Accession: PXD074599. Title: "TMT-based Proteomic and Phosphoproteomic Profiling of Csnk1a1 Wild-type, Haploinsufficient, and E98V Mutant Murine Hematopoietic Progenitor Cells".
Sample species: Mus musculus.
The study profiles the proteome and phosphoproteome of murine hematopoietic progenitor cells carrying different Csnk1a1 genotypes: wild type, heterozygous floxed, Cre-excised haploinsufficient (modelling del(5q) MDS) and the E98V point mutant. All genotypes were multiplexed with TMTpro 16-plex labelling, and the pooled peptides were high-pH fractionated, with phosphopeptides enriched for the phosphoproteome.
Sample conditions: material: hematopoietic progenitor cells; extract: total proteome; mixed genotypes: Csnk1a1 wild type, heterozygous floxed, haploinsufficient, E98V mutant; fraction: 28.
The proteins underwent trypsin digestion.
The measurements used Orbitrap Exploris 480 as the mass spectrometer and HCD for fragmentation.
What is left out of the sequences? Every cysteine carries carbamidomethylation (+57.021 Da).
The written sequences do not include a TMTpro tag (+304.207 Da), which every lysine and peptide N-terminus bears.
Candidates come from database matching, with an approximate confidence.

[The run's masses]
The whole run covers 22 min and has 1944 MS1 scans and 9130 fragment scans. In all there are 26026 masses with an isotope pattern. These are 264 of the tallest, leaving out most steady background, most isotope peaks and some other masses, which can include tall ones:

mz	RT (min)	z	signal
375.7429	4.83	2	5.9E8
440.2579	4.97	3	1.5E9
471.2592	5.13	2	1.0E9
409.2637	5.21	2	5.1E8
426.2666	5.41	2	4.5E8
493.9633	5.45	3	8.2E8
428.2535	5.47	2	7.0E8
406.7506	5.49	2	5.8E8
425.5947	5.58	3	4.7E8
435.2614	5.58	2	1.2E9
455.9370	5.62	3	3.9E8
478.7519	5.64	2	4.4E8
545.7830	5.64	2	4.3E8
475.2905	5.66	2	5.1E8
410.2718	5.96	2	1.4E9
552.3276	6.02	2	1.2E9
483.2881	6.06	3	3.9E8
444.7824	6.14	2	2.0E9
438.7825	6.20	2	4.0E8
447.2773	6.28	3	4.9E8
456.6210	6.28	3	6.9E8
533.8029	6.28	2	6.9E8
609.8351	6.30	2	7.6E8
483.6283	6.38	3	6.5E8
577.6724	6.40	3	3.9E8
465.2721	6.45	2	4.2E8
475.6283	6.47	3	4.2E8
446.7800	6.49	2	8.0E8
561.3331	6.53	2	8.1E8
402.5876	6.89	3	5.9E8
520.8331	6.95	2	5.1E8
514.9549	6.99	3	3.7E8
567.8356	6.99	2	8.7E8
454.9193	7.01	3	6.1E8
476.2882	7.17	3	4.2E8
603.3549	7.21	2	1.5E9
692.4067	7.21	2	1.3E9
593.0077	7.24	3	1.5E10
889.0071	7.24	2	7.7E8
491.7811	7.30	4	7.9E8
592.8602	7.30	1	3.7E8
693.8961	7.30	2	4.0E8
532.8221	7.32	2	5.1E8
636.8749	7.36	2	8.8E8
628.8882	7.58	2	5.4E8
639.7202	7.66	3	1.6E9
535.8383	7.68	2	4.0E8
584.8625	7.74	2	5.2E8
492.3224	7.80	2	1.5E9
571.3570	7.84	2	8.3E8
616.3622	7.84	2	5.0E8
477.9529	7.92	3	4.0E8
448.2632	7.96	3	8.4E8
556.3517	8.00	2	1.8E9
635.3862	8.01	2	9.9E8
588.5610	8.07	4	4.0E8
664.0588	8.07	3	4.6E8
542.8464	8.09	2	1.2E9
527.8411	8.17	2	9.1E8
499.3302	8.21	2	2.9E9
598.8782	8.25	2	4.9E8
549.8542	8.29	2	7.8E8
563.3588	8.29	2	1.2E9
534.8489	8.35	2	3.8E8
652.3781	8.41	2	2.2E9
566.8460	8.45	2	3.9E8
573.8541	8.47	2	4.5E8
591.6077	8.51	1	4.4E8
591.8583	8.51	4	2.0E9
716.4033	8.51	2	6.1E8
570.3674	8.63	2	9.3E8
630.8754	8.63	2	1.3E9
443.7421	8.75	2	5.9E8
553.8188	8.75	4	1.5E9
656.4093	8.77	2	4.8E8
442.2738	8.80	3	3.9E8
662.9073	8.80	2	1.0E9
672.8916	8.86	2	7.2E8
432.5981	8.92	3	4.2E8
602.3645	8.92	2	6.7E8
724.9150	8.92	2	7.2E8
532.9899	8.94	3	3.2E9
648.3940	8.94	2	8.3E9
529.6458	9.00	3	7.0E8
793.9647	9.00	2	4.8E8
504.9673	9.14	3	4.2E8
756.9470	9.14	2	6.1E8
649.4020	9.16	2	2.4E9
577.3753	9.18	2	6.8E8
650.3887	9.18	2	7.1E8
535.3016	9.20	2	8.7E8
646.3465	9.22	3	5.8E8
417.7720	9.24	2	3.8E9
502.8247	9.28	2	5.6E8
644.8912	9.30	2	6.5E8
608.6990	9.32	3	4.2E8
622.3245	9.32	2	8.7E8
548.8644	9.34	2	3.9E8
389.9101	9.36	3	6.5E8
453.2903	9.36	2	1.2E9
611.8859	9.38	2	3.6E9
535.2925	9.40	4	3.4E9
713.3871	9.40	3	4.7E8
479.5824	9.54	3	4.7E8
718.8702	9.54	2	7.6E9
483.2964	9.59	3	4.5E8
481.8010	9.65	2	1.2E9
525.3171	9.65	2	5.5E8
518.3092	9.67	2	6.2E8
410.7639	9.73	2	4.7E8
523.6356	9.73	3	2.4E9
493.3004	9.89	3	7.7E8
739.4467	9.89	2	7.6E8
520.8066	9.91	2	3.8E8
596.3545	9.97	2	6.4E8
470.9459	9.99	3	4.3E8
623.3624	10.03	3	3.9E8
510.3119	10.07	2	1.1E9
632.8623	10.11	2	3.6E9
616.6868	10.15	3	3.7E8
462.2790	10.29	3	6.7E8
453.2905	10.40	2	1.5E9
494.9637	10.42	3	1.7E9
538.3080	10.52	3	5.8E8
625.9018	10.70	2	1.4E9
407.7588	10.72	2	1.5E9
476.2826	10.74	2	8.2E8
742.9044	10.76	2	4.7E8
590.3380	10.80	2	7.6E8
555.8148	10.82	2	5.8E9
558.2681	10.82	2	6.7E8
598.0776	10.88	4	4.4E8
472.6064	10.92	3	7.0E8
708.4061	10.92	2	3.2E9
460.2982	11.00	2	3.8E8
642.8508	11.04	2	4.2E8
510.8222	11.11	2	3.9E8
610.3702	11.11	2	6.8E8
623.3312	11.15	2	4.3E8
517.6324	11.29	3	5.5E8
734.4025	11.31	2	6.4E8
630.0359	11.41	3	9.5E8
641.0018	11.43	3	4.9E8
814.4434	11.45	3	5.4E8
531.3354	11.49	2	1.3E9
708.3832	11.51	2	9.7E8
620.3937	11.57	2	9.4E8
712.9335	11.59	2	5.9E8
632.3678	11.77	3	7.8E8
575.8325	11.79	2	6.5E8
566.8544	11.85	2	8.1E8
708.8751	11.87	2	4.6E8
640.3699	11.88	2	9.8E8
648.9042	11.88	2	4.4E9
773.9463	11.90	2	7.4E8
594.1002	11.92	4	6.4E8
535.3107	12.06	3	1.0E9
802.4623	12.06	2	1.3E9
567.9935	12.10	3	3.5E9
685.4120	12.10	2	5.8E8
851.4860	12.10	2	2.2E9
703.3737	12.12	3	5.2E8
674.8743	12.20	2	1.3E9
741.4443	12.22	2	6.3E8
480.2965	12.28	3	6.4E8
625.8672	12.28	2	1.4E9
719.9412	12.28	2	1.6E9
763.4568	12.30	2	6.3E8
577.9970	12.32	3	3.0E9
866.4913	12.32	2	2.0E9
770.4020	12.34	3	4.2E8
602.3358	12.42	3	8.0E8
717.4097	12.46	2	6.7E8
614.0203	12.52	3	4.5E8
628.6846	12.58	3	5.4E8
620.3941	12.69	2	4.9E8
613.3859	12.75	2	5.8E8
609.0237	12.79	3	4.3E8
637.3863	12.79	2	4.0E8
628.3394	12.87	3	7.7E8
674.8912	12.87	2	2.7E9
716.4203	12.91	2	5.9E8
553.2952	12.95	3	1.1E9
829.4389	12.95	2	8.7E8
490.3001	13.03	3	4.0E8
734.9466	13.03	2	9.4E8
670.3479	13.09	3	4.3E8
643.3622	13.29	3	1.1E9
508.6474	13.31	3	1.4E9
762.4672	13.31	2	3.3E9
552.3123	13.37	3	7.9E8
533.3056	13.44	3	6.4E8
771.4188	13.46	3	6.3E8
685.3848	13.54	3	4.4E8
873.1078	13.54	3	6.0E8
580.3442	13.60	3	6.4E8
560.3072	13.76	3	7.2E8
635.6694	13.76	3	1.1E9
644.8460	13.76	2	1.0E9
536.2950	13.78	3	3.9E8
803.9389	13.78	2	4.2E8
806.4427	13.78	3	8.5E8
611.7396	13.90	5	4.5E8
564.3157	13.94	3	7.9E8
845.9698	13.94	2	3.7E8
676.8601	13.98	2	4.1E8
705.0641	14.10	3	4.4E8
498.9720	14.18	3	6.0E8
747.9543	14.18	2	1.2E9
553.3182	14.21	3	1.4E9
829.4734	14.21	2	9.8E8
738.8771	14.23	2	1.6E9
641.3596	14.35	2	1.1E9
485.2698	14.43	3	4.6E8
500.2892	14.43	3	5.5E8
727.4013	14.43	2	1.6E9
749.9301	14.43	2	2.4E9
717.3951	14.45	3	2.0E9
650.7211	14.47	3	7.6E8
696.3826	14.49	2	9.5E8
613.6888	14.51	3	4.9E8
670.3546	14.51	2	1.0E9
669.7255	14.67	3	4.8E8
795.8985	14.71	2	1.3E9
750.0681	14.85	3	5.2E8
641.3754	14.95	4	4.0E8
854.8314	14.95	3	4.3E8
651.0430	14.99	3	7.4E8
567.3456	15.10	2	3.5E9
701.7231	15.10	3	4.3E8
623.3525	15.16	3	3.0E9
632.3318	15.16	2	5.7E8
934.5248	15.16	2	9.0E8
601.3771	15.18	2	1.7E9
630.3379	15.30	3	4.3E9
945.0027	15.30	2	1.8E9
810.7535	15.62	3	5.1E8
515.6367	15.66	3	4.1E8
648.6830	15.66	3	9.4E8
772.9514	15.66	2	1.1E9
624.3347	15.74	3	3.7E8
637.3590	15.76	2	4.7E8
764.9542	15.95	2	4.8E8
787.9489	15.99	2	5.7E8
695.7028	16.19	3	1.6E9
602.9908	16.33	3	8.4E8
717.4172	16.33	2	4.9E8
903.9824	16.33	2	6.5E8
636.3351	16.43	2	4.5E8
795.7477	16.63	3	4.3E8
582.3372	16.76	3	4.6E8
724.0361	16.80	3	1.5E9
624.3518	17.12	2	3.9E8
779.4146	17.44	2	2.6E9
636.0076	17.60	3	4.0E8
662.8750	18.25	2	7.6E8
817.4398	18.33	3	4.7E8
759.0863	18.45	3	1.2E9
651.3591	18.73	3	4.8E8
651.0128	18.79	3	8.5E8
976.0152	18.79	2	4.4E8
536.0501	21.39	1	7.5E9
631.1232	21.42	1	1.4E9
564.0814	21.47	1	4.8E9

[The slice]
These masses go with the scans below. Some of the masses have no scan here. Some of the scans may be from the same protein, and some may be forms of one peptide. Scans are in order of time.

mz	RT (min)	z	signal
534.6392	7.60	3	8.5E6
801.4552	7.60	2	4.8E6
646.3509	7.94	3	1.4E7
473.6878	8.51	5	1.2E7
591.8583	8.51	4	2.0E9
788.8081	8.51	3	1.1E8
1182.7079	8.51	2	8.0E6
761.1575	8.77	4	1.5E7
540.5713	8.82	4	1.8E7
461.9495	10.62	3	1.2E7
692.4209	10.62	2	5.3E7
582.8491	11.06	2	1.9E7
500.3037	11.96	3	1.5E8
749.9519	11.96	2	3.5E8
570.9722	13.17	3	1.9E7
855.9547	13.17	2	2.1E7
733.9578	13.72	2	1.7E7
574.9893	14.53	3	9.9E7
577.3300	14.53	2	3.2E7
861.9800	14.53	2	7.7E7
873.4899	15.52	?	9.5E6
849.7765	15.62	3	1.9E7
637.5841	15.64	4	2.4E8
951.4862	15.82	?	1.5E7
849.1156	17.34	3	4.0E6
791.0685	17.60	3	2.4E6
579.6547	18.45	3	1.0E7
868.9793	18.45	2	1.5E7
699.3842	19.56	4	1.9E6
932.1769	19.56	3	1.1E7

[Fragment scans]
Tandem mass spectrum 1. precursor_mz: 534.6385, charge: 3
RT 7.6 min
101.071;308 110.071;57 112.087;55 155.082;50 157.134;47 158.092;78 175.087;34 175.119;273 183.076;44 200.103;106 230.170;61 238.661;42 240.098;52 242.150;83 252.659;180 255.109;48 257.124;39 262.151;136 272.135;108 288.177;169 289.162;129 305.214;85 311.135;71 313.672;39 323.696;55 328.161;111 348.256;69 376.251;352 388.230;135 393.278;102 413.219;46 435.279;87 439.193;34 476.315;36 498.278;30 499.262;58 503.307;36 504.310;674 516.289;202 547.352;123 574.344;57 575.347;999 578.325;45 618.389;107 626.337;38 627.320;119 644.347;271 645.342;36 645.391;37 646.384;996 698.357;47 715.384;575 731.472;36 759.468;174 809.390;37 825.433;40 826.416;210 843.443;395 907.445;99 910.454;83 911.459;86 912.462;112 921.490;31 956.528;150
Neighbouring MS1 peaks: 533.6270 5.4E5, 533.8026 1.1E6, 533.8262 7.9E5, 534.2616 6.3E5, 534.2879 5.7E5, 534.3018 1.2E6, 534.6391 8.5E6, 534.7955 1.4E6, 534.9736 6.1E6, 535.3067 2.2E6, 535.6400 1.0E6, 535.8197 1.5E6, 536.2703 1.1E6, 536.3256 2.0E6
Rank 1: AQAALQAQQVNR - very strong, 99%
Explained peaks: 175.119 y1, 289.162 y2, 388.230 y3, 516.289 y4, 644.347 y5, 715.384 y6, 843.443 y7, 956.528 y8, 376.251 b1, 504.310 b2, 575.347 b3, 646.384 b4, 759.468 b5, 158.092 y1-17, 272.135 y2-17, 498.278 y4-18, 499.262 y4-17, 627.320 y5-17, 698.357 y6-17, 826.416 y7-17, 348.256 a1, 476.315 a2, 547.352 a3, 618.389 a4, 731.472 a5, 200.103 internal-QA, 242.150 internal-LQ, 257.124 internal-QQ, 328.161 internal-QAQ, 101.071 imm Q, 112.087 imm R-17, 305.214 cleaved tag

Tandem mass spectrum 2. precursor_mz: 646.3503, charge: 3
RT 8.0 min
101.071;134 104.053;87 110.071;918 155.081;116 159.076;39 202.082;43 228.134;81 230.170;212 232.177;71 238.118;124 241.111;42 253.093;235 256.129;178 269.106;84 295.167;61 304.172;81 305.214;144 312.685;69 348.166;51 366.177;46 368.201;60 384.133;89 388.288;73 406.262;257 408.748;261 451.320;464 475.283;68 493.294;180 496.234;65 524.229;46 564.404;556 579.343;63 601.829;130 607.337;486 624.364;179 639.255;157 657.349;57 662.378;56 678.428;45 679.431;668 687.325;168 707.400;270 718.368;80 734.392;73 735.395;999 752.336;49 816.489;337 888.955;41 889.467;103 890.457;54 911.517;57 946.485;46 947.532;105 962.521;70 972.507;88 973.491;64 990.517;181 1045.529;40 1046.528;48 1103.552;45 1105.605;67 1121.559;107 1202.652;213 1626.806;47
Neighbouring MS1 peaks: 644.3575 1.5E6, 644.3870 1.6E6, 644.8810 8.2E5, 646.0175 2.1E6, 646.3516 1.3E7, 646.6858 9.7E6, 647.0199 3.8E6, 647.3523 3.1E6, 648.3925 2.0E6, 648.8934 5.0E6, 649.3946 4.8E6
Rank 1: TSNQPGTMHDLK - very strong, 99%
Explained peaks: 451.320 y1, 564.404 y2, 679.431 y3, 816.489 y4, 408.748 y4^2, 947.532 y5, 1105.605 y7, 1202.652 y8, 601.829 y8^2, 406.262 b1, 493.294 b2, 607.337 b3, 735.395 b4, 889.467 b6, 990.517 b7, 1121.559 b8, 687.325 b10^2, 657.349 y9-17^2, 475.283 b2-18, 718.368 b4-17, 972.507 b7-18, 973.491 b7-17, 1103.552 b8-18, 579.343 a3, 707.400 a4, 962.521 a7, 155.081 internal-PG, 159.076 internal-GT, 202.082 internal-SN, 238.118 internal-PGT-18, 241.111 internal-MH-28, 253.093 internal-HD, 256.129 internal-PGT, 269.106 internal-MH, 366.177 internal-HDL, 384.133 internal-MHD, 524.229 internal-PGTMH, 639.255 internal-PGTMHD, 101.071 imm Q, 104.053 imm M, 110.071 imm H, 305.214 cleaved tag

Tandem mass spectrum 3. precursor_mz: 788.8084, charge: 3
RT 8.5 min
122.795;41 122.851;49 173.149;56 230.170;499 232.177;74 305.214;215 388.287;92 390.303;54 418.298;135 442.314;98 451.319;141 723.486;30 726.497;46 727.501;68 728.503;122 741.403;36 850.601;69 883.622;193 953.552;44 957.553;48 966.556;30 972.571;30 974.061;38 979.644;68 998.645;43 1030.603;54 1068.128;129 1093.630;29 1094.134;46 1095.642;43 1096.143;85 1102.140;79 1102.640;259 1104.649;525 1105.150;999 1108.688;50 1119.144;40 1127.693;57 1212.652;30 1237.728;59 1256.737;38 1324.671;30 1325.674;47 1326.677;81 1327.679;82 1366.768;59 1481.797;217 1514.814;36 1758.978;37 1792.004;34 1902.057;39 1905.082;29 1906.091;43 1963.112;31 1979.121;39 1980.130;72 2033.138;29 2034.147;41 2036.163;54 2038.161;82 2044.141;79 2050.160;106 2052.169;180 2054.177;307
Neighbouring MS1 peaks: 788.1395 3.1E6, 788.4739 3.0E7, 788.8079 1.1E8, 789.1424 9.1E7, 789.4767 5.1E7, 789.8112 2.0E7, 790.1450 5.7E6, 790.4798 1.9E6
Rank 1: LKEEEEDKK - very strong, 99%
Explained peaks: 451.319 y1, 883.622 y2, 442.314 y2^2, 998.645 y3, 1127.693 y4, 1256.737 y5, 1514.814 y7, 974.061 y8^2, 418.298 b1, 850.601 b2, 979.644 b3, 1108.688 b4, 1237.728 b5, 1366.768 b6, 1481.797 b7, 741.403 b7^2, 957.553 b8^2, 390.303 a1, 305.214 cleaved tag

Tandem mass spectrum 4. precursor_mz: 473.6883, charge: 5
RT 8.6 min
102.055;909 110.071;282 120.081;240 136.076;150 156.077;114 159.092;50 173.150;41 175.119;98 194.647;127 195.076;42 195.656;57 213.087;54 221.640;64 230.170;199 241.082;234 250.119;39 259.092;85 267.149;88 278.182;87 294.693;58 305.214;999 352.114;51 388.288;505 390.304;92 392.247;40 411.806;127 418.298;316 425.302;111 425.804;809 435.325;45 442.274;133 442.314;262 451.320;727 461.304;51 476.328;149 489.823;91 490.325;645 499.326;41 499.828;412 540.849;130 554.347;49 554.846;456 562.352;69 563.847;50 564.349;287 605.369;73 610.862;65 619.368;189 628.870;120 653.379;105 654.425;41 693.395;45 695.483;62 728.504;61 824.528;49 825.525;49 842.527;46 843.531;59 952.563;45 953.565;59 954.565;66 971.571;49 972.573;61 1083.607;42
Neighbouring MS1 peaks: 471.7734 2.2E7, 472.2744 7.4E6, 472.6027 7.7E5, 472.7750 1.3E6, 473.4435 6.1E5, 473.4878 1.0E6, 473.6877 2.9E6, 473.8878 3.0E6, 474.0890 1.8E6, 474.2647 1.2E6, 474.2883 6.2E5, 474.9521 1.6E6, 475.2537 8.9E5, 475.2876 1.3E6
Same neutral mass as scan 3, in a different charge state and at about the same time. Recurring here: that scan's b1, y1 and y2^2.
Rank 1: LKEEEEDKK - very strong, 99%
Explained peaks: 451.320 y1, 442.314 y2^2, 499.828 y3^2, 564.349 y4^2, 628.870 y5^2, 693.395 y6^2, 418.298 b1, 425.804 b2^2, 490.325 b3^2, 554.846 b4^2, 619.368 b5^2, 390.304 a1, 241.082 internal-EE-18, 259.092 internal-EE, 562.352 internal-KE, 102.055 imm E, 305.214 cleaved tag

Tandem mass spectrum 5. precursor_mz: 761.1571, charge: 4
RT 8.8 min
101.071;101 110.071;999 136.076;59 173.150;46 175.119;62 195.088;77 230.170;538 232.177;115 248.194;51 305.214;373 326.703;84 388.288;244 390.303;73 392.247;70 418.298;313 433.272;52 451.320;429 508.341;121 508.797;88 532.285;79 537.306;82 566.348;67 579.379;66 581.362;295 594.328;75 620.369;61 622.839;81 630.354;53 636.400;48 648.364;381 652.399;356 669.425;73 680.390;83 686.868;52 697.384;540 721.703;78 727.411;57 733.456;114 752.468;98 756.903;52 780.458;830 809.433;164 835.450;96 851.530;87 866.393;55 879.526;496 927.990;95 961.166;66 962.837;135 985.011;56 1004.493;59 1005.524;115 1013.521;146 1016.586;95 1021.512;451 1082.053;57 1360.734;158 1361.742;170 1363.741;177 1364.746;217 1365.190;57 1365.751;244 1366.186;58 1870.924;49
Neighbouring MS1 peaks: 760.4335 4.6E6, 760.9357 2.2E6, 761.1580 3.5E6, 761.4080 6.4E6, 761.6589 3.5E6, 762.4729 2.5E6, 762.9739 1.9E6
Rank 1: LYAQVHGNGQSEKPDENDK - very strong, 99%
Explained peaks: 451.320 y1, 566.348 y2, 680.390 y3, 809.433 y4, 1021.512 y6, 727.411 y7^2, 835.450 y9^2, 927.990 y11^2, 985.011 y12^2, 1013.521 y13^2, 1082.053 y14^2, 721.703 y14^3, 418.298 b1, 581.362 b2, 652.399 b3, 780.458 b4, 879.526 b5, 1016.586 b6, 508.797 b6^2, 537.306 b7^2, 594.328 b8^2, 622.839 b9^2, 686.868 b10^2, 1004.493 y6-17, 390.303 a1, 851.530 a5, 756.903 precursor-17^4, 195.088 internal-HG, 101.071 imm Q, 110.071 imm H, 136.076 imm Y, 305.214 cleaved tag

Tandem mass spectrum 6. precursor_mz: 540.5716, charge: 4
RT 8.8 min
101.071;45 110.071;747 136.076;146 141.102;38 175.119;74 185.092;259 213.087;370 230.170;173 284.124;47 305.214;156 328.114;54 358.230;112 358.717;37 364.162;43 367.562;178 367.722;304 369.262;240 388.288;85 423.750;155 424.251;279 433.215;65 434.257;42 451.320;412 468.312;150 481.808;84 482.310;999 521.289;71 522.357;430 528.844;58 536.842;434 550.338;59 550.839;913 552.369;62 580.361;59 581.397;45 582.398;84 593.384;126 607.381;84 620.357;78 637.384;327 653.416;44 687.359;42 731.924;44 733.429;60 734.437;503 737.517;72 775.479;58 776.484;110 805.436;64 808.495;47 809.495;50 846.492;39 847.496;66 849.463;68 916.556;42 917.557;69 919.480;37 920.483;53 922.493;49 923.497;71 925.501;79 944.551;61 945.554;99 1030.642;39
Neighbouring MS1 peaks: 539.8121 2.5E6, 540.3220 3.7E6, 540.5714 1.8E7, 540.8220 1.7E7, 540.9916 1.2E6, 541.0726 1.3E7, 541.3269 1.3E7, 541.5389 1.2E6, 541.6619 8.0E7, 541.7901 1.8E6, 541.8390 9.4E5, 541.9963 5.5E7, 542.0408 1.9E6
Rank 1: KPEHIPDPDAK - very strong, 99%
Explained peaks: 451.320 y1, 522.357 y2, 637.384 y3, 734.437 y4, 367.722 y4^2, 849.463 y5, 737.517 b1, 369.262 b1^2, 482.310 b3^2, 550.839 b4^2, 367.562 b4^3, 607.381 b5^2, 620.357 y3-17, 358.717 y4-18^2, 185.092 internal-PD-28, 213.087 internal-PD, 284.124 internal-PDA, 328.114 internal-DPD, 364.162 internal-PEH, 110.071 imm H, 305.214 cleaved tag

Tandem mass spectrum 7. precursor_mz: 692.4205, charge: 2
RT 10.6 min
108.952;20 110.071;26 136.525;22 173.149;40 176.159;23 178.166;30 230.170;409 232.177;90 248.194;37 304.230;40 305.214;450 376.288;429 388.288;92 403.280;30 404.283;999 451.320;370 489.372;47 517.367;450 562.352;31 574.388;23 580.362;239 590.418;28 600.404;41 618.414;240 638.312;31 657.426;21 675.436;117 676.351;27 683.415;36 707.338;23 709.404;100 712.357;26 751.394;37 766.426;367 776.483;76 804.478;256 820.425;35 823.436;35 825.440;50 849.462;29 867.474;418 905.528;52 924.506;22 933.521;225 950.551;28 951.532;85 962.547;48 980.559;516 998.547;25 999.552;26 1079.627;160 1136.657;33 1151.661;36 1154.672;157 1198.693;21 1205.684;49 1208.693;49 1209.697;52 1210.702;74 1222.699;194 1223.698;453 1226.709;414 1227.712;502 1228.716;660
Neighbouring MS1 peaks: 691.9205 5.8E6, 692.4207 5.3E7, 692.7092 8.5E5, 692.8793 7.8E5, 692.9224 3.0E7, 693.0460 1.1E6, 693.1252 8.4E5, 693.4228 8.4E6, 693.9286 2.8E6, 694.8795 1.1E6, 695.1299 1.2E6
Rank 1: VLTGEEK - weak, 50%; alternatively VITGEEK - weak, 50%
Mass alone cannot separate the I and L versions.
Explained peaks, assuming the first: 451.320 y1, 580.362 y2, 709.404 y3, 766.426 y4, 867.474 y5, 980.559 y6, 404.283 b1, 517.367 b2, 618.414 b3, 675.436 b4, 804.478 b5, 933.521 b6, 562.352 y2-18, 849.462 y5-18, 962.547 y6-18, 600.404 b3-18, 657.426 b4-18, 376.288 a1, 489.372 a2, 590.418 a3, 776.483 a5, 905.528 a6, 683.415 precursor-18^2, 305.214 cleaved tag

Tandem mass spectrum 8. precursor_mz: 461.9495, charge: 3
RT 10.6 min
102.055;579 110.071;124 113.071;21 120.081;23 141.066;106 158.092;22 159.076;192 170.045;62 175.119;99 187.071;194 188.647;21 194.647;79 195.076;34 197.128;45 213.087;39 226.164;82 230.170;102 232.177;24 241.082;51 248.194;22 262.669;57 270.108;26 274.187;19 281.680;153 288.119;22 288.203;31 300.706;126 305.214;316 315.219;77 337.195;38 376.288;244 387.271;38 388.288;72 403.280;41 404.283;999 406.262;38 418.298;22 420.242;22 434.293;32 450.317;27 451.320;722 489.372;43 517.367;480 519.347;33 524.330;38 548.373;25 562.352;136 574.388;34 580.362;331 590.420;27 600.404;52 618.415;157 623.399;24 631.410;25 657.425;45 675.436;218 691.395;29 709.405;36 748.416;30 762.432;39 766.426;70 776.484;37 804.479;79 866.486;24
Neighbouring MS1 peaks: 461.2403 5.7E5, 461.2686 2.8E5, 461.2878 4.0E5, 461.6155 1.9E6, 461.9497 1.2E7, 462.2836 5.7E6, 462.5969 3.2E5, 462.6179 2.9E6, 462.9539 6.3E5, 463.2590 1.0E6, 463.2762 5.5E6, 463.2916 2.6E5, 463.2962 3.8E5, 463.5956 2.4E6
Rank 1: VLTGEEK - weak, 50%; alternatively VITGEEK - weak, 50%
Mass alone cannot separate the I and L versions.
Explained peaks, assuming the first: 451.320 y1, 226.164 y1^2, 580.362 y2, 709.405 y3, 766.426 y4, 404.283 b1, 517.367 b2, 618.415 b3, 675.436 b4, 804.479 b5, 434.293 y1-17, 562.352 y2-18, 281.680 y2-18^2, 691.395 y3-18, 748.416 y4-18, 600.404 b3-18, 657.425 b4-18, 376.288 a1, 489.372 a2, 590.420 a3, 776.484 a5, 141.066 internal-TG-18, 159.076 internal-TG, 187.071 internal-GE, 270.108 internal-TGE-18, 288.119 internal-TGE, 102.055 imm E, 305.214 cleaved tag

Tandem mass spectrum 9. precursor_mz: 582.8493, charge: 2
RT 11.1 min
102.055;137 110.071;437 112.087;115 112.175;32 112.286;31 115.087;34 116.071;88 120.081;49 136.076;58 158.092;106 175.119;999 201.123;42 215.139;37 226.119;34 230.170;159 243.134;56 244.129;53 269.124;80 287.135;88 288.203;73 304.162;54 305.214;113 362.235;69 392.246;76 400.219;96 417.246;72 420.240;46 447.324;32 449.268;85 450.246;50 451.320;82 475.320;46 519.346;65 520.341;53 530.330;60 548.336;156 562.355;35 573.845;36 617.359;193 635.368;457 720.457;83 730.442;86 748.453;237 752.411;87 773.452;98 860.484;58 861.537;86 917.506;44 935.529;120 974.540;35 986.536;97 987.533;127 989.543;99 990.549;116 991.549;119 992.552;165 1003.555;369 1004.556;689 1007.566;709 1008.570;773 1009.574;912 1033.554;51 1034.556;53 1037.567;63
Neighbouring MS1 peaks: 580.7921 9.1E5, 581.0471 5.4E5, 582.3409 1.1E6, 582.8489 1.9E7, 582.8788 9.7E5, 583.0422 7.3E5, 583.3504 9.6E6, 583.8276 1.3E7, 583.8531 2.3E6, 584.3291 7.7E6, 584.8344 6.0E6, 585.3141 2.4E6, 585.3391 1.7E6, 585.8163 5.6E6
Rank 1: SGVSILER - very strong, 99%
Explained peaks: 175.119 y1, 304.162 y2, 417.246 y3, 530.330 y4, 617.359 y5, 773.452 y7, 392.246 b1, 449.268 b2, 548.336 b3, 635.368 b4, 748.453 b5, 861.537 b6, 158.092 y1-17, 287.135 y2-17, 400.219 y3-17, 730.442 b5-18, 520.341 a3, 720.457 a5, 573.845 precursor-18^2, 226.119 internal-GVS-18, 244.129 internal-GVS, 102.055 imm E, 112.087 imm R-17, 305.214 cleaved tag

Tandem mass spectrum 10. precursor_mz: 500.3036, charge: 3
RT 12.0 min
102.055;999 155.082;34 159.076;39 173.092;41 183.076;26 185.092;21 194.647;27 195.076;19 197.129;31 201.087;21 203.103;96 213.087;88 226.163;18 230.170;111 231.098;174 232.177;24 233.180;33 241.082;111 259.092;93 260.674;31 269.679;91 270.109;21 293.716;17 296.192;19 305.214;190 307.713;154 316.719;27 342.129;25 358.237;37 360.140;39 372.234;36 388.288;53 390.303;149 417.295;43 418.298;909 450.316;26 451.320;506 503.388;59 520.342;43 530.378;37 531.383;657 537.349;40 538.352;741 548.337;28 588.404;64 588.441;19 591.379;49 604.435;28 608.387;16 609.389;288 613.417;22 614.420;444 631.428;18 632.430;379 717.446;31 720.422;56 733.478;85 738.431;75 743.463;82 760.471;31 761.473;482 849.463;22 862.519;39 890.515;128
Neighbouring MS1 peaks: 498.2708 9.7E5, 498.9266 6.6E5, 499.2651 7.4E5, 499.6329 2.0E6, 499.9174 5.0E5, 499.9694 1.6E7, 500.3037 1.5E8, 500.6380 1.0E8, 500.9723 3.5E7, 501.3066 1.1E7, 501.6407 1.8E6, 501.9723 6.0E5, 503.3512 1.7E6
Rank 1: LITEEASK - very strong, 99%
Explained peaks: 451.320 y1, 226.163 y1^2, 538.352 y2, 269.679 y2^2, 609.389 y3, 738.431 y4, 418.298 b1, 531.383 b2, 632.430 b3, 761.473 b4, 890.515 b5, 520.342 y2-18, 260.674 y2-18^2, 591.379 y3-18, 296.192 y3-18^2, 720.422 y4-18, 849.463 y5-18, 614.420 b3-18, 743.463 b4-18, 390.303 a1, 503.388 a2, 604.435 a3, 733.478 a4, 862.519 a5, 159.076 internal-AS, 173.092 internal-EA-28, 183.076 internal-EA-18, 201.087 internal-EA, 203.103 internal-TE-28, 213.087 internal-TE-18, 231.098 internal-TE, 241.082 internal-EE-18, 259.092 internal-EE, 342.129 internal-TEE-18, 360.140 internal-TEE, 102.055 imm E, 305.214 cleaved tag

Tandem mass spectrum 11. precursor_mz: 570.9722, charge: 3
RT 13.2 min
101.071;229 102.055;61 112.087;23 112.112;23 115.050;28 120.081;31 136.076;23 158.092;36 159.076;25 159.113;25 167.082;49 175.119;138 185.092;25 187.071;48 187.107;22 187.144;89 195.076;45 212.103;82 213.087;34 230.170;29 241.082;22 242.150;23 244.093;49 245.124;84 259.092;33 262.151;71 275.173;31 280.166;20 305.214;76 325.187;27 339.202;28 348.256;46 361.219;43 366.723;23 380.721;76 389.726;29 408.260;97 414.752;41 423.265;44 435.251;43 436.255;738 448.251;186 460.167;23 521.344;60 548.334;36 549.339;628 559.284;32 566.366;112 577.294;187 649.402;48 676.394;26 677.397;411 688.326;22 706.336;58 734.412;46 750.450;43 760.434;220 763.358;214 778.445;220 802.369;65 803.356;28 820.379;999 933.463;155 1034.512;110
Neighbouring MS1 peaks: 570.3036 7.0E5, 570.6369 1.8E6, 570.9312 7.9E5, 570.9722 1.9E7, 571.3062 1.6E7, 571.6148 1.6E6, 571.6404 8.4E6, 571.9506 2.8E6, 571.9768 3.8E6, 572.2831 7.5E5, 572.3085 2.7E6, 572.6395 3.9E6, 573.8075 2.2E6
Rank 1: MLQTLGGEESVSR - very strong, 99%
Explained peaks: 175.119 y1, 262.151 y2, 361.219 y3, 448.251 y4, 577.294 y5, 706.336 y6, 763.358 y7, 820.379 y8, 933.463 y9, 1034.512 y10, 436.255 b1, 549.339 b2, 677.397 b3, 778.445 b4, 158.092 y1-17, 245.124 y2-17, 559.284 y5-18, 688.326 y6-18, 802.369 y8-18, 803.356 y8-17, 760.434 b4-18, 408.260 a1, 521.344 a2, 649.402 a3, 750.450 a4, 115.050 internal-GG, 159.076 internal-GE-28, 159.113 internal-SV-28, 187.071 internal-GE, 187.107 internal-SV, 241.082 internal-EE-18, 242.150 internal-LQ, 244.093 internal-GGE, 259.092 internal-EE, 101.071 imm Q, 102.055 imm E, 112.087 imm R-17, 305.214 cleaved tag

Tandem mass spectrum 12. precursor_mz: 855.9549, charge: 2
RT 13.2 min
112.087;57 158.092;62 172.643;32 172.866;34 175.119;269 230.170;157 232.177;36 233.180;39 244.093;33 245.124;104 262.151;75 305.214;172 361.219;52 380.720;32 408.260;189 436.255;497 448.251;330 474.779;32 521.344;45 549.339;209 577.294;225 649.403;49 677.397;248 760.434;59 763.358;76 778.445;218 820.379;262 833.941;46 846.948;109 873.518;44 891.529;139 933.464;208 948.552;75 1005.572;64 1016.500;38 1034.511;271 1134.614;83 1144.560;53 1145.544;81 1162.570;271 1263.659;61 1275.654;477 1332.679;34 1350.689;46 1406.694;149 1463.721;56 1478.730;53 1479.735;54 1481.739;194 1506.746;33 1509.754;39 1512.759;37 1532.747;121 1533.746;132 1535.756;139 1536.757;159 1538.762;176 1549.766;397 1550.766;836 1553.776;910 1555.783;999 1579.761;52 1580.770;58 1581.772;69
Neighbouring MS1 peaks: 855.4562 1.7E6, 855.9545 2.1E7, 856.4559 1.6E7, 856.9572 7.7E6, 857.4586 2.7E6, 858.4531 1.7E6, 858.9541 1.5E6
The same neutral mass as scan 11, at another charge and at about the same time. The peaks in common include that scan's y2, y3, y4, y5, y7, y8, y9 and y10.
Rank 1: MLQTLGGEESVSR - very strong, 99%
Explained peaks: 175.119 y1, 262.151 y2, 361.219 y3, 448.251 y4, 577.294 y5, 763.358 y7, 820.379 y8, 933.464 y9, 1034.511 y10, 1162.570 y11, 1275.654 y12, 436.255 b1, 549.339 b2, 677.397 b3, 778.445 b4, 891.529 b5, 948.552 b6, 1005.572 b7, 1134.614 b8, 1263.659 b9, 1350.689 b10, 158.092 y1-17, 245.124 y2-17, 1016.500 y10-18, 1144.560 y11-18, 1145.544 y11-17, 760.434 b4-18, 873.518 b5-18, 1332.679 b10-18, 408.260 a1, 521.344 a2, 649.403 a3, 846.948 precursor-18^2, 244.093 internal-GGE, 112.087 imm R-17, 305.214 cleaved tag

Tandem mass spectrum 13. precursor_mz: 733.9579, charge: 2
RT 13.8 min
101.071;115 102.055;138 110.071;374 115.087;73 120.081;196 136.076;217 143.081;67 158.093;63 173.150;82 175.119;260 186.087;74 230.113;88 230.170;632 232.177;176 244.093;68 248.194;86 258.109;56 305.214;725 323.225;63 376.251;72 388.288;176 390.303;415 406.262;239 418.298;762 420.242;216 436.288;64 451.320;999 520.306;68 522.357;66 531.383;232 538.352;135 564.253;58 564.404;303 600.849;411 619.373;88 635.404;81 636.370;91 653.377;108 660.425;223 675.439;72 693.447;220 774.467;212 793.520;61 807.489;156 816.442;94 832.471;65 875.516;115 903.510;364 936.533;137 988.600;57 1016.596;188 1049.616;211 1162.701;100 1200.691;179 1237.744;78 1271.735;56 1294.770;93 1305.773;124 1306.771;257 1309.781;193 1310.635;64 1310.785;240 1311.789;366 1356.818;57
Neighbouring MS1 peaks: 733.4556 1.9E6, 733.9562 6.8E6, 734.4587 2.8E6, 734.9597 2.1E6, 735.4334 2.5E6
Rank 1: IIENELK - weak, 50%; alternatively ILENELK - weak, 50%
Mass alone cannot separate the I and L versions.
Explained peaks, assuming the first: 451.320 y1, 564.404 y2, 693.447 y3, 807.489 y4, 936.533 y5, 1049.616 y6, 418.298 b1, 531.383 b2, 660.425 b3, 774.467 b4, 903.510 b5, 1016.596 b6, 675.439 y3-18, 390.303 a1, 875.516 a5, 988.600 a6, 102.055 imm E, 305.214 cleaved tag

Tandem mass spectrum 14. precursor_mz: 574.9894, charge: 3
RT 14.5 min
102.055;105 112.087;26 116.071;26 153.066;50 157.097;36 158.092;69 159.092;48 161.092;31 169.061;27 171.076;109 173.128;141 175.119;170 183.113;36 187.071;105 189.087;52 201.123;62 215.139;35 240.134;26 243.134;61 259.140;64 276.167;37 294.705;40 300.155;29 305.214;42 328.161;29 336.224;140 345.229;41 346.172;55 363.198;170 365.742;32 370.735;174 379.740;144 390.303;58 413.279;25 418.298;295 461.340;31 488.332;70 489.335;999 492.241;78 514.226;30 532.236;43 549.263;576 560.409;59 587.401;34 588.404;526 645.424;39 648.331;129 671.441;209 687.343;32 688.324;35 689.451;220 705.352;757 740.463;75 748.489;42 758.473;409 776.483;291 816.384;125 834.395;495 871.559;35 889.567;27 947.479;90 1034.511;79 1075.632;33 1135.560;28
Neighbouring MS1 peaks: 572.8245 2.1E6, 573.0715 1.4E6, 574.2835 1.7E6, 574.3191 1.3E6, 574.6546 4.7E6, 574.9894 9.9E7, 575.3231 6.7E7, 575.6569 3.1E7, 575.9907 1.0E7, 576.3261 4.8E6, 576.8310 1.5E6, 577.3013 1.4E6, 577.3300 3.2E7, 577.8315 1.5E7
Rank 1: LAVTSLEGVGESTR - very strong, 99%
Explained peaks: 175.119 y1, 276.167 y2, 363.198 y3, 492.241 y4, 549.263 y5, 648.331 y6, 705.352 y7, 834.395 y8, 947.479 y9, 1034.511 y10, 1135.560 y11, 418.298 b1, 489.335 b2, 588.404 b3, 689.451 b4, 776.483 b5, 889.567 b6, 1075.632 b8, 158.092 y1-17, 259.140 y2-17, 346.172 y3-17, 532.236 y5-17, 687.343 y7-18, 688.324 y7-17, 816.384 y8-18, 671.441 b4-18, 758.473 b5-18, 871.559 b6-18, 390.303 a1, 461.340 a2, 560.409 a3, 748.489 a5, 157.097 internal-GV, 161.092 internal-TS-28, 169.061 internal-EG-18, 171.076 internal-TS-18, 173.128 internal-VT-28, 183.113 internal-VT-18, 187.071 internal-EG, 189.087 internal-TS, 201.123 internal-VT, 215.139 internal-LE-28, 243.134 internal-LE, 300.155 internal-LEG, 102.055 imm E, 112.087 imm R-17, 305.214 cleaved tag

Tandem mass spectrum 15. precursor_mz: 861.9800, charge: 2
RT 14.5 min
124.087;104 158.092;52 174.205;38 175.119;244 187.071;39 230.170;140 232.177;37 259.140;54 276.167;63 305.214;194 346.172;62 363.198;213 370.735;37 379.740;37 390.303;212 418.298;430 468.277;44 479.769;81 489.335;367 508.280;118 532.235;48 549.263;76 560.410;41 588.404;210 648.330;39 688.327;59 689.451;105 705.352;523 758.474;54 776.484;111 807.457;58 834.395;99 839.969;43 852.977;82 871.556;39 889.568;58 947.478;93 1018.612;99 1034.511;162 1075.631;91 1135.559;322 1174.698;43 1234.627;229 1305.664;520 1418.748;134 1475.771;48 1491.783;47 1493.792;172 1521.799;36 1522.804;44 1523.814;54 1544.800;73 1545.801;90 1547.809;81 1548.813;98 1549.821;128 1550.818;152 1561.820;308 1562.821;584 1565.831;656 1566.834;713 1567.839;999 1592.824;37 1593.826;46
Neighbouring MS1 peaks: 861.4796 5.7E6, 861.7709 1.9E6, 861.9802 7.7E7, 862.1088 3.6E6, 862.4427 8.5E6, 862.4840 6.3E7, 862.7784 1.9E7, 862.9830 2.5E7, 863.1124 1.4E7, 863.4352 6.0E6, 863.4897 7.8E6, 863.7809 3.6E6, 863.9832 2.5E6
Same neutral mass as scan 14, at another charge and at about the same time. Recurring here: scan 14's y3, y5, y6, y7, y8, y9, y10 and y11.
Rank 1: LAVTSLEGVGESTR - very strong, 99%
Explained peaks: 175.119 y1, 276.167 y2, 363.198 y3, 549.263 y5, 648.330 y6, 705.352 y7, 834.395 y8, 947.478 y9, 1034.511 y10, 1135.559 y11, 1234.627 y12, 1305.664 y13, 418.298 b1, 489.335 b2, 588.404 b3, 689.451 b4, 776.484 b5, 889.568 b6, 1018.612 b7, 1075.631 b8, 1174.698 b9, 158.092 y1-17, 259.140 y2-17, 346.172 y3-17, 532.235 y5-17, 688.327 y7-17, 758.474 b5-18, 871.556 b6-18, 390.303 a1, 560.410 a3, 852.977 precursor-18^2, 187.071 internal-EG, 305.214 cleaved tag

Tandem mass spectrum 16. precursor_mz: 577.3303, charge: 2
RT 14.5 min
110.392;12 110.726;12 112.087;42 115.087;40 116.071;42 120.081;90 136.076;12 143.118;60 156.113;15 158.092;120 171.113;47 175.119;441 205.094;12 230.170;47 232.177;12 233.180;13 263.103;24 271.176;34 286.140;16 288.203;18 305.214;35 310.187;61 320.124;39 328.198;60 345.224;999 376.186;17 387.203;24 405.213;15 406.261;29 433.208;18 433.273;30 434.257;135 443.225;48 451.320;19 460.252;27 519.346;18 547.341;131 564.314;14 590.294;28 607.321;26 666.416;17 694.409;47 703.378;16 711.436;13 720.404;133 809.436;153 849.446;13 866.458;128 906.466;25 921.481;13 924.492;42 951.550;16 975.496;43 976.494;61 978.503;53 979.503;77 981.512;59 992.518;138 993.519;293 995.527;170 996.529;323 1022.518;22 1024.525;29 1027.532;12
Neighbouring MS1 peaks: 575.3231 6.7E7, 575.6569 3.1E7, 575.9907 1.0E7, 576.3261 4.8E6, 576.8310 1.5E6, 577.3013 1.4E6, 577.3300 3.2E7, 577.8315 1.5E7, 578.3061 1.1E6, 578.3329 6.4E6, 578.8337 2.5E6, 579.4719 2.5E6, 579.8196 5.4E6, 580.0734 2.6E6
Rank 1: ELFDGLR - very strong, 99%
Explained peaks: 175.119 y1, 288.203 y2, 345.224 y3, 460.252 y4, 607.321 y5, 720.404 y6, 434.257 b1, 547.341 b2, 694.409 b3, 809.436 b4, 866.458 b5, 158.092 y1-17, 271.176 y2-17, 328.198 y3-17, 443.225 y4-17, 590.294 y5-17, 703.378 y6-17, 406.261 a1, 519.346 a2, 666.416 a3, 143.118 internal-GL-28, 171.113 internal-GL, 263.103 internal-FD, 286.140 internal-DGL, 320.124 internal-FDG, 376.186 internal-LFD, 433.208 internal-LFDG, 112.087 imm R-17, 120.081 imm F, 305.214 cleaved tag

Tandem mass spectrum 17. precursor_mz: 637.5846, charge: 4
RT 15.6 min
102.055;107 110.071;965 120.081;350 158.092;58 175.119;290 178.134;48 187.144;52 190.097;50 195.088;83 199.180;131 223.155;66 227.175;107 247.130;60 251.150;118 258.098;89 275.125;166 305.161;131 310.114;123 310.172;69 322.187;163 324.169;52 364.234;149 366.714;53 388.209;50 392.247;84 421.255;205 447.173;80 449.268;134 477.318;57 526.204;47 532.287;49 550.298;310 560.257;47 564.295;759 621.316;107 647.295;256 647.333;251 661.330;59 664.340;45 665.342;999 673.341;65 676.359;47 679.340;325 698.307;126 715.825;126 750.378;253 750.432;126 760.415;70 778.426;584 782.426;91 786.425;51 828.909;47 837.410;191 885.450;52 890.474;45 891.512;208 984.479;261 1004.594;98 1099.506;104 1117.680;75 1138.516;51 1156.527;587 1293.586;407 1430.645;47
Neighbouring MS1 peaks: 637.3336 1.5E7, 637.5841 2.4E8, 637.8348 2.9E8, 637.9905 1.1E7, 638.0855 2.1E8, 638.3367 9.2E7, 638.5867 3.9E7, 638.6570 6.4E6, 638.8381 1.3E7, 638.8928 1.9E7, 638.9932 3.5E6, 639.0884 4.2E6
Rank 1: SGDTLLLLHHGDFSAEEVFR - very strong, 99%
Explained peaks: 175.119 y1, 322.187 y2, 421.255 y3, 550.298 y4, 679.340 y5, 750.378 y6, 837.410 y7, 984.479 y8, 1099.506 y9, 1156.527 y10, 1293.586 y11, 647.295 y11^2, 1430.645 y12, 715.825 y12^2, 828.909 y14^2, 885.450 y15^2, 392.247 b1, 449.268 b2, 564.295 b3, 665.342 b4, 778.426 b5, 891.512 b6, 1004.594 b7, 1117.680 b8, 782.426 b12^2, 158.092 y1-17, 305.161 y2-17, 532.287 y4-18, 661.330 y5-18, 1138.516 y10-18, 647.333 b4-18, 760.415 b5-18, 890.474 b14-18^2, 750.432 a5, 195.088 internal-HG, 199.180 internal-LL-28, 223.155 internal-LH-28, 227.175 internal-LL, 247.130 internal-HH-28, 251.150 internal-LH, 275.125 internal-HH, 310.114 internal-HGD, 364.234 internal-LLH, 388.209 internal-LHH, 447.173 internal-HHGD, 477.318 internal-LLLH, 102.055 imm E, 110.071 imm H, 120.081 imm F

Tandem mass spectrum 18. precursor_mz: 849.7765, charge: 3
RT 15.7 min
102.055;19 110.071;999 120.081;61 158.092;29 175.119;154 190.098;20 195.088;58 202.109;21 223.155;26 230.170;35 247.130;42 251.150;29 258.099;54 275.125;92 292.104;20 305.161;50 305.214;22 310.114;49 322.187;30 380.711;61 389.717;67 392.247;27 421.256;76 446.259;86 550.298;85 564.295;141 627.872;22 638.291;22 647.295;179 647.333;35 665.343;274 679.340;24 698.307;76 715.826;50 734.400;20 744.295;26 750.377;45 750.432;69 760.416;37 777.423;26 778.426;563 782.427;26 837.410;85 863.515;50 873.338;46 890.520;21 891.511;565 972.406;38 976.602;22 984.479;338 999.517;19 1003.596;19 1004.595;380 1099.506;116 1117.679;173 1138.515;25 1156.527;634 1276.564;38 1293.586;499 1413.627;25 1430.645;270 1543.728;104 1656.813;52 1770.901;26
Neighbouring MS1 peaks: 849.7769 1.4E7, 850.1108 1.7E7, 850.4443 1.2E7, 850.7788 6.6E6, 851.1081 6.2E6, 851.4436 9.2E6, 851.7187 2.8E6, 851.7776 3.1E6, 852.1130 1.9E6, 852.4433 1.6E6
The same neutral mass as scan 17, at another charge and at about the same time. Shared peaks include that scan's y7, y8, y9, y10, y11, y11^2, y12 and y12^2.
Rank 1: SGDTLLLLHHGDFSAEEVFR - very strong, 99%
Explained peaks: 175.119 y1, 322.187 y2, 421.256 y3, 550.298 y4, 679.340 y5, 750.377 y6, 837.410 y7, 984.479 y8, 1099.506 y9, 1156.527 y10, 1293.586 y11, 647.295 y11^2, 1430.645 y12, 715.826 y12^2, 1543.728 y13, 1656.813 y14, 392.247 b1, 564.295 b3, 665.343 b4, 778.426 b5, 891.511 b6, 1004.595 b7, 1117.679 b8, 627.872 b9^2, 782.427 b12^2, 999.517 b16^2, 158.092 y1-17, 305.161 y2-17, 1138.515 y10-18, 1276.564 y11-17, 638.291 y11-18^2, 1413.627 y12-17, 647.333 b4-18, 760.416 b5-18, 750.432 a5, 863.515 a6, 976.602 a7, 195.088 internal-HG, 223.155 internal-LH-28, 247.130 internal-HH-28, 251.150 internal-LH, 275.125 internal-HH, 310.114 internal-HGD, 102.055 imm E, 110.071 imm H, 120.081 imm F, 305.214 cleaved tag

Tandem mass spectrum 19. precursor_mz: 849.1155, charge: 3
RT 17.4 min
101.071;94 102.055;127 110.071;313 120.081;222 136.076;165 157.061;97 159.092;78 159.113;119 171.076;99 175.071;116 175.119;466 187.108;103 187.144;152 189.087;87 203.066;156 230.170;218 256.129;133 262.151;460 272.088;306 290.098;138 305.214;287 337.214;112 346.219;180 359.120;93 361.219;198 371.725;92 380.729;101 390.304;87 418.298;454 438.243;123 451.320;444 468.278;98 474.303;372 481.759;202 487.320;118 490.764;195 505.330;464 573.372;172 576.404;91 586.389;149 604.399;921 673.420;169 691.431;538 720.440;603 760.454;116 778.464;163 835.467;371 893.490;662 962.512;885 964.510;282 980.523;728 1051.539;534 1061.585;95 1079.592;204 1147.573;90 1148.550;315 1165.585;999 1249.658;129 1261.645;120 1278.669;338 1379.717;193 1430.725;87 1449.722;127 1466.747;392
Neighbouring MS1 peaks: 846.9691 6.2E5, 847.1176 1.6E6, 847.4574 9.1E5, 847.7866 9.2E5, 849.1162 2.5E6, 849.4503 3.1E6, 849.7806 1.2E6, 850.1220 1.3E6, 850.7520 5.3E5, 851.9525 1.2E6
Rank 1: ISVSSDSVSTLNSEDFVLVSR - very strong, 99%
Explained peaks: 175.119 y1, 262.151 y2, 361.219 y3, 474.303 y4, 573.372 y5, 720.440 y6, 835.467 y7, 964.510 y8, 1051.539 y9, 1165.585 y10, 1278.669 y11, 1379.717 y12, 1466.747 y13, 418.298 b1, 505.330 b2, 604.399 b3, 691.431 b4, 778.464 b5, 893.490 b6, 980.523 b7, 1079.592 b8, 1147.573 y10-18, 1148.550 y10-17, 1261.645 y11-17, 1449.722 y13-17, 487.320 b2-18, 586.389 b3-18, 673.420 b4-18, 760.454 b5-18, 962.512 b7-18, 1061.585 b8-18, 1249.658 b10-18, 390.304 a1, 576.404 a3, 157.061 internal-SS-18, 159.113 internal-SV-28, 171.076 internal-ST-18, 175.071 internal-SS, 187.108 internal-SV, 189.087 internal-ST, 203.066 internal-SD, 272.088 internal-SSD-18, 290.098 internal-SSD, 102.055 imm E, 120.081 imm F, 305.214 cleaved tag

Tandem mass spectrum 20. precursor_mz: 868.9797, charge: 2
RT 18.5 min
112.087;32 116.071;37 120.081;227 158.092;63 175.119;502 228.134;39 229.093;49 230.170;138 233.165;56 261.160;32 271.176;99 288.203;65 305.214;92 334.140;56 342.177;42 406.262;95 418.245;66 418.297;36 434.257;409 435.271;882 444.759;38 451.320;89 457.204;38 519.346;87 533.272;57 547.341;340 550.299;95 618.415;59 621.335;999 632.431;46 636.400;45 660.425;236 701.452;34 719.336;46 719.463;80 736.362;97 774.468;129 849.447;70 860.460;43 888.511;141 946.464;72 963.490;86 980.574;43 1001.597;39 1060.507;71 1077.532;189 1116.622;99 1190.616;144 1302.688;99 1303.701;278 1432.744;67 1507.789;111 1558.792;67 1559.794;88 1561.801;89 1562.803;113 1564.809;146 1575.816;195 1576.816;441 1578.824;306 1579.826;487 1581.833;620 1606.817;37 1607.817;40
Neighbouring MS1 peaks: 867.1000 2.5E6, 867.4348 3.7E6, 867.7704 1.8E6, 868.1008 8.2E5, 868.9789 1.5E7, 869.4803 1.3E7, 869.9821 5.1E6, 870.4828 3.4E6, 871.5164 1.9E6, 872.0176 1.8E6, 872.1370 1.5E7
Rank 1: ELINNLDADFLR - very strong, 99%
Explained peaks: 175.119 y1, 288.203 y2, 435.271 y3, 550.299 y4, 621.335 y5, 736.362 y6, 849.447 y7, 963.490 y8, 1077.532 y9, 1190.616 y10, 1303.701 y11, 434.257 b1, 547.341 b2, 660.425 b3, 774.468 b4, 888.511 b5, 1001.597 b6, 1116.622 b7, 1302.688 b9, 158.092 y1-17, 271.176 y2-17, 418.245 y3-17, 533.272 y4-17, 719.336 y6-17, 946.464 y8-17, 1060.507 y9-17, 406.262 a1, 519.346 a2, 632.431 a3, 860.460 precursor-17^2, 228.134 internal-IN, 229.093 internal-NN, 233.165 internal-FL-28, 261.160 internal-FL, 334.140 internal-ADF, 342.177 internal-INN, 457.204 internal-NNLD, 112.087 imm R-17, 120.081 imm F, 305.214 cleaved tag

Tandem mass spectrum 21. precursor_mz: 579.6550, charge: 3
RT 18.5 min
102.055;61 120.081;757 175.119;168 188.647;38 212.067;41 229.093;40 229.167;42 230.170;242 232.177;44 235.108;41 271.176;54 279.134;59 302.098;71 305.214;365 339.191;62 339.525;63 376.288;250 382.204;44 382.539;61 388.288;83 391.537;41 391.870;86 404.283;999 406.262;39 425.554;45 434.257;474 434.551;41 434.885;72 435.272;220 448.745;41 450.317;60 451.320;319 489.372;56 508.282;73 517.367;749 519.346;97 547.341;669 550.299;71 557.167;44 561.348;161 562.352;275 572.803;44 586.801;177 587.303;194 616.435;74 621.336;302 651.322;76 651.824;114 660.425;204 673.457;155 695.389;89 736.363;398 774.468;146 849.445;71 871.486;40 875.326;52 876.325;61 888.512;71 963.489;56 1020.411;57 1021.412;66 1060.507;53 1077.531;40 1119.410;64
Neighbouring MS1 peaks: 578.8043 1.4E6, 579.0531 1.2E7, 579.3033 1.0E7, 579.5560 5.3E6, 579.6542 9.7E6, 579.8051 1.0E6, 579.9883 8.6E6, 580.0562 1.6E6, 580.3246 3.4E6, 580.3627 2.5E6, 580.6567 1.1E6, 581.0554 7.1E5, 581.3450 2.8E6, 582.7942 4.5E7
The same neutral mass as scan 20, in a different charge state and at about the same time. Shared peaks include that scan's y1, y3, y4, y5, y6, y7, y8 and y9.
Rank 1: ELINNLDADFLR - very strong, 99%
Explained peaks: 175.119 y1, 435.272 y3, 550.299 y4, 621.336 y5, 736.363 y6, 849.445 y7, 963.489 y8, 1077.531 y9, 434.257 b1, 547.341 b2, 660.425 b3, 774.468 b4, 888.512 b5, 271.176 y2-17, 1060.507 y9-17, 586.801 y10-18^2, 587.303 y10-17^2, 871.486 b5-17, 406.262 a1, 519.346 a2, 229.093 internal-NN, 302.098 internal-DAD, 102.055 imm E, 120.081 imm F, 305.214 cleaved tag

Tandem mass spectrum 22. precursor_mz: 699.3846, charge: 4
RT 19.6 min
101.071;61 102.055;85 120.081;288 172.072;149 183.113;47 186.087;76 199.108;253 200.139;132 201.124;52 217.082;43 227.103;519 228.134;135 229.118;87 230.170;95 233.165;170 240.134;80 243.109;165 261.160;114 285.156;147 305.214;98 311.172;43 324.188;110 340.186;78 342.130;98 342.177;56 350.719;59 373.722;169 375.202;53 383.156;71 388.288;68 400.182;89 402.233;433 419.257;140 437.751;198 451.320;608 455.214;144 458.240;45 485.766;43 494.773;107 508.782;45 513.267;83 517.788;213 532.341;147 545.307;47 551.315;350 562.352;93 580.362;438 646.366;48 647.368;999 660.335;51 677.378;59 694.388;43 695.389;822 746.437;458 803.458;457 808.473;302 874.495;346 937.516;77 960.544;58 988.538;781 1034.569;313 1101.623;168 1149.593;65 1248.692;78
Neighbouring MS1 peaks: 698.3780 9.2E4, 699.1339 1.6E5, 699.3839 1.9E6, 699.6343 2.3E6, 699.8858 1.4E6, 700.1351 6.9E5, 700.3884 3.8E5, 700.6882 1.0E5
Rank 1: NLDVGANIFIGNLDPEIDEK - very strong, 99%
Explained peaks: 451.320 y1, 580.362 y2, 695.389 y3, 808.473 y4, 937.516 y5, 1034.569 y6, 517.788 y6^2, 1149.593 y7, 419.257 b1, 532.341 b2, 647.368 b3, 746.437 b4, 803.458 b5, 874.495 b6, 988.538 b7, 1101.623 b8, 1248.692 b9, 562.352 y2-18, 677.378 y3-18, 508.782 y6-18^2, 960.544 a7, 172.072 internal-GN, 186.087 internal-AN, 199.108 internal-PE-28, 200.139 internal-NI-28, 201.124 internal-LD-28, 227.103 internal-PE, 228.134 internal-NI, 229.118 internal-LD, 233.165 internal-IF-28, 243.109 internal-GAN, 261.160 internal-IF, 285.156 internal-IGN, 340.186 internal-PEI, 342.130 internal-DPE, 342.177 internal-VGAN, 375.202 internal-NIF, 400.182 internal-GNLD, 455.214 internal-LDPE, 102.055 imm E, 120.081 imm F, 305.214 cleaved tag

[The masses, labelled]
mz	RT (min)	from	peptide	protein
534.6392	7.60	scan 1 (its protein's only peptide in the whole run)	AQAALQAQQVNR	Taf6 (rests on one peptide)
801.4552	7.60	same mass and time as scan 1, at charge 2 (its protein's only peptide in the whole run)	AQAALQAQQVNR	Taf6 (rests on one peptide)
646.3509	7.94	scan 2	TSNQPGTMHDLK	Gtf3c5
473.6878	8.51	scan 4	LKEEEEDKK	Calr
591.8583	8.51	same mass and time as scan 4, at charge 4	LKEEEEDKK	Calr
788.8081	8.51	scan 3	LKEEEEDKK	Calr
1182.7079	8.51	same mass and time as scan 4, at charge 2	LKEEEEDKK	Calr
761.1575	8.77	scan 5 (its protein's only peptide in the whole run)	LYAQVHGNGQSEKPDENDK	Ttc27 (rests on one peptide)
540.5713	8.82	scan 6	KPEHIPDPDAK	Calr
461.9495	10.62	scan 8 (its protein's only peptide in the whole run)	VLTGEEK (I or L uncertain)	Mia3 (or a close relative) (rests on one peptide)
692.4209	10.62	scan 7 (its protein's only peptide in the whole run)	VLTGEEK (I or L uncertain)	Mia3 (or a close relative) (rests on one peptide)
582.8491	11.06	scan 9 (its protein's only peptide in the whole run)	SGVSILER	Dnajc16 (rests on one peptide)
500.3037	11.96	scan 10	LITEEASK	Idh3a
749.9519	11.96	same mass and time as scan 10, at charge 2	LITEEASK	Idh3a
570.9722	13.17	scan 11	MLQTLGGEESVSR	Gtf3c5
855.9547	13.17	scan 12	MLQTLGGEESVSR	Gtf3c5
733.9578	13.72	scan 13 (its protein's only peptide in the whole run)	IIENELK (I or L uncertain)	Nrk (or a close relative) (rests on one peptide)
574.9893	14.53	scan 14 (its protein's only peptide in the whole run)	LAVTSLEGVGESTR	Fdxr (rests on one peptide)
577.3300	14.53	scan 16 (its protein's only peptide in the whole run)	ELFDGLR	Rnf213 (rests on one peptide)
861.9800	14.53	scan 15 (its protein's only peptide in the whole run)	LAVTSLEGVGESTR	Fdxr (rests on one peptide)
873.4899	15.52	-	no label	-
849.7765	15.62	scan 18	SGDTLLLLHHGDFSAEEVFR	Tmem43
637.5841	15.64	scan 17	SGDTLLLLHHGDFSAEEVFR	Tmem43
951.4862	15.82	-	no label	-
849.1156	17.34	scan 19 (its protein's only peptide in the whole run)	ISVSSDSVSTLNSEDFVLVSR	Rabgap1 (rests on one peptide)
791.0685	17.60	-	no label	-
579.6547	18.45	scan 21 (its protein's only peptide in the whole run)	ELINNLDADFLR	Srbd1 (rests on one peptide)
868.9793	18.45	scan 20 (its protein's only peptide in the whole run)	ELINNLDADFLR	Srbd1 (rests on one peptide)
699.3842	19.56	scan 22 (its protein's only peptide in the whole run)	NLDVGANIFIGNLDPEIDEK	Sf3b4 (rests on one peptide)
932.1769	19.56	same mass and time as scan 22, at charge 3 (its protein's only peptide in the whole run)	NLDVGANIFIGNLDPEIDEK	Sf3b4 (rests on one peptide)

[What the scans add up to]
- Scans 2, 11 and 12: 2 peptides of General transcription factor 3C polypeptide 5 (Gtf3c5, Q8R2T8). These scans cover residues 39-51 and 356-367 of its 520 residues.
- Scans 3, 4 and 6: 2 peptides of Calreticulin (Calr, P14211). These scans cover residues 238-248 and 367-375 of its 416 residues.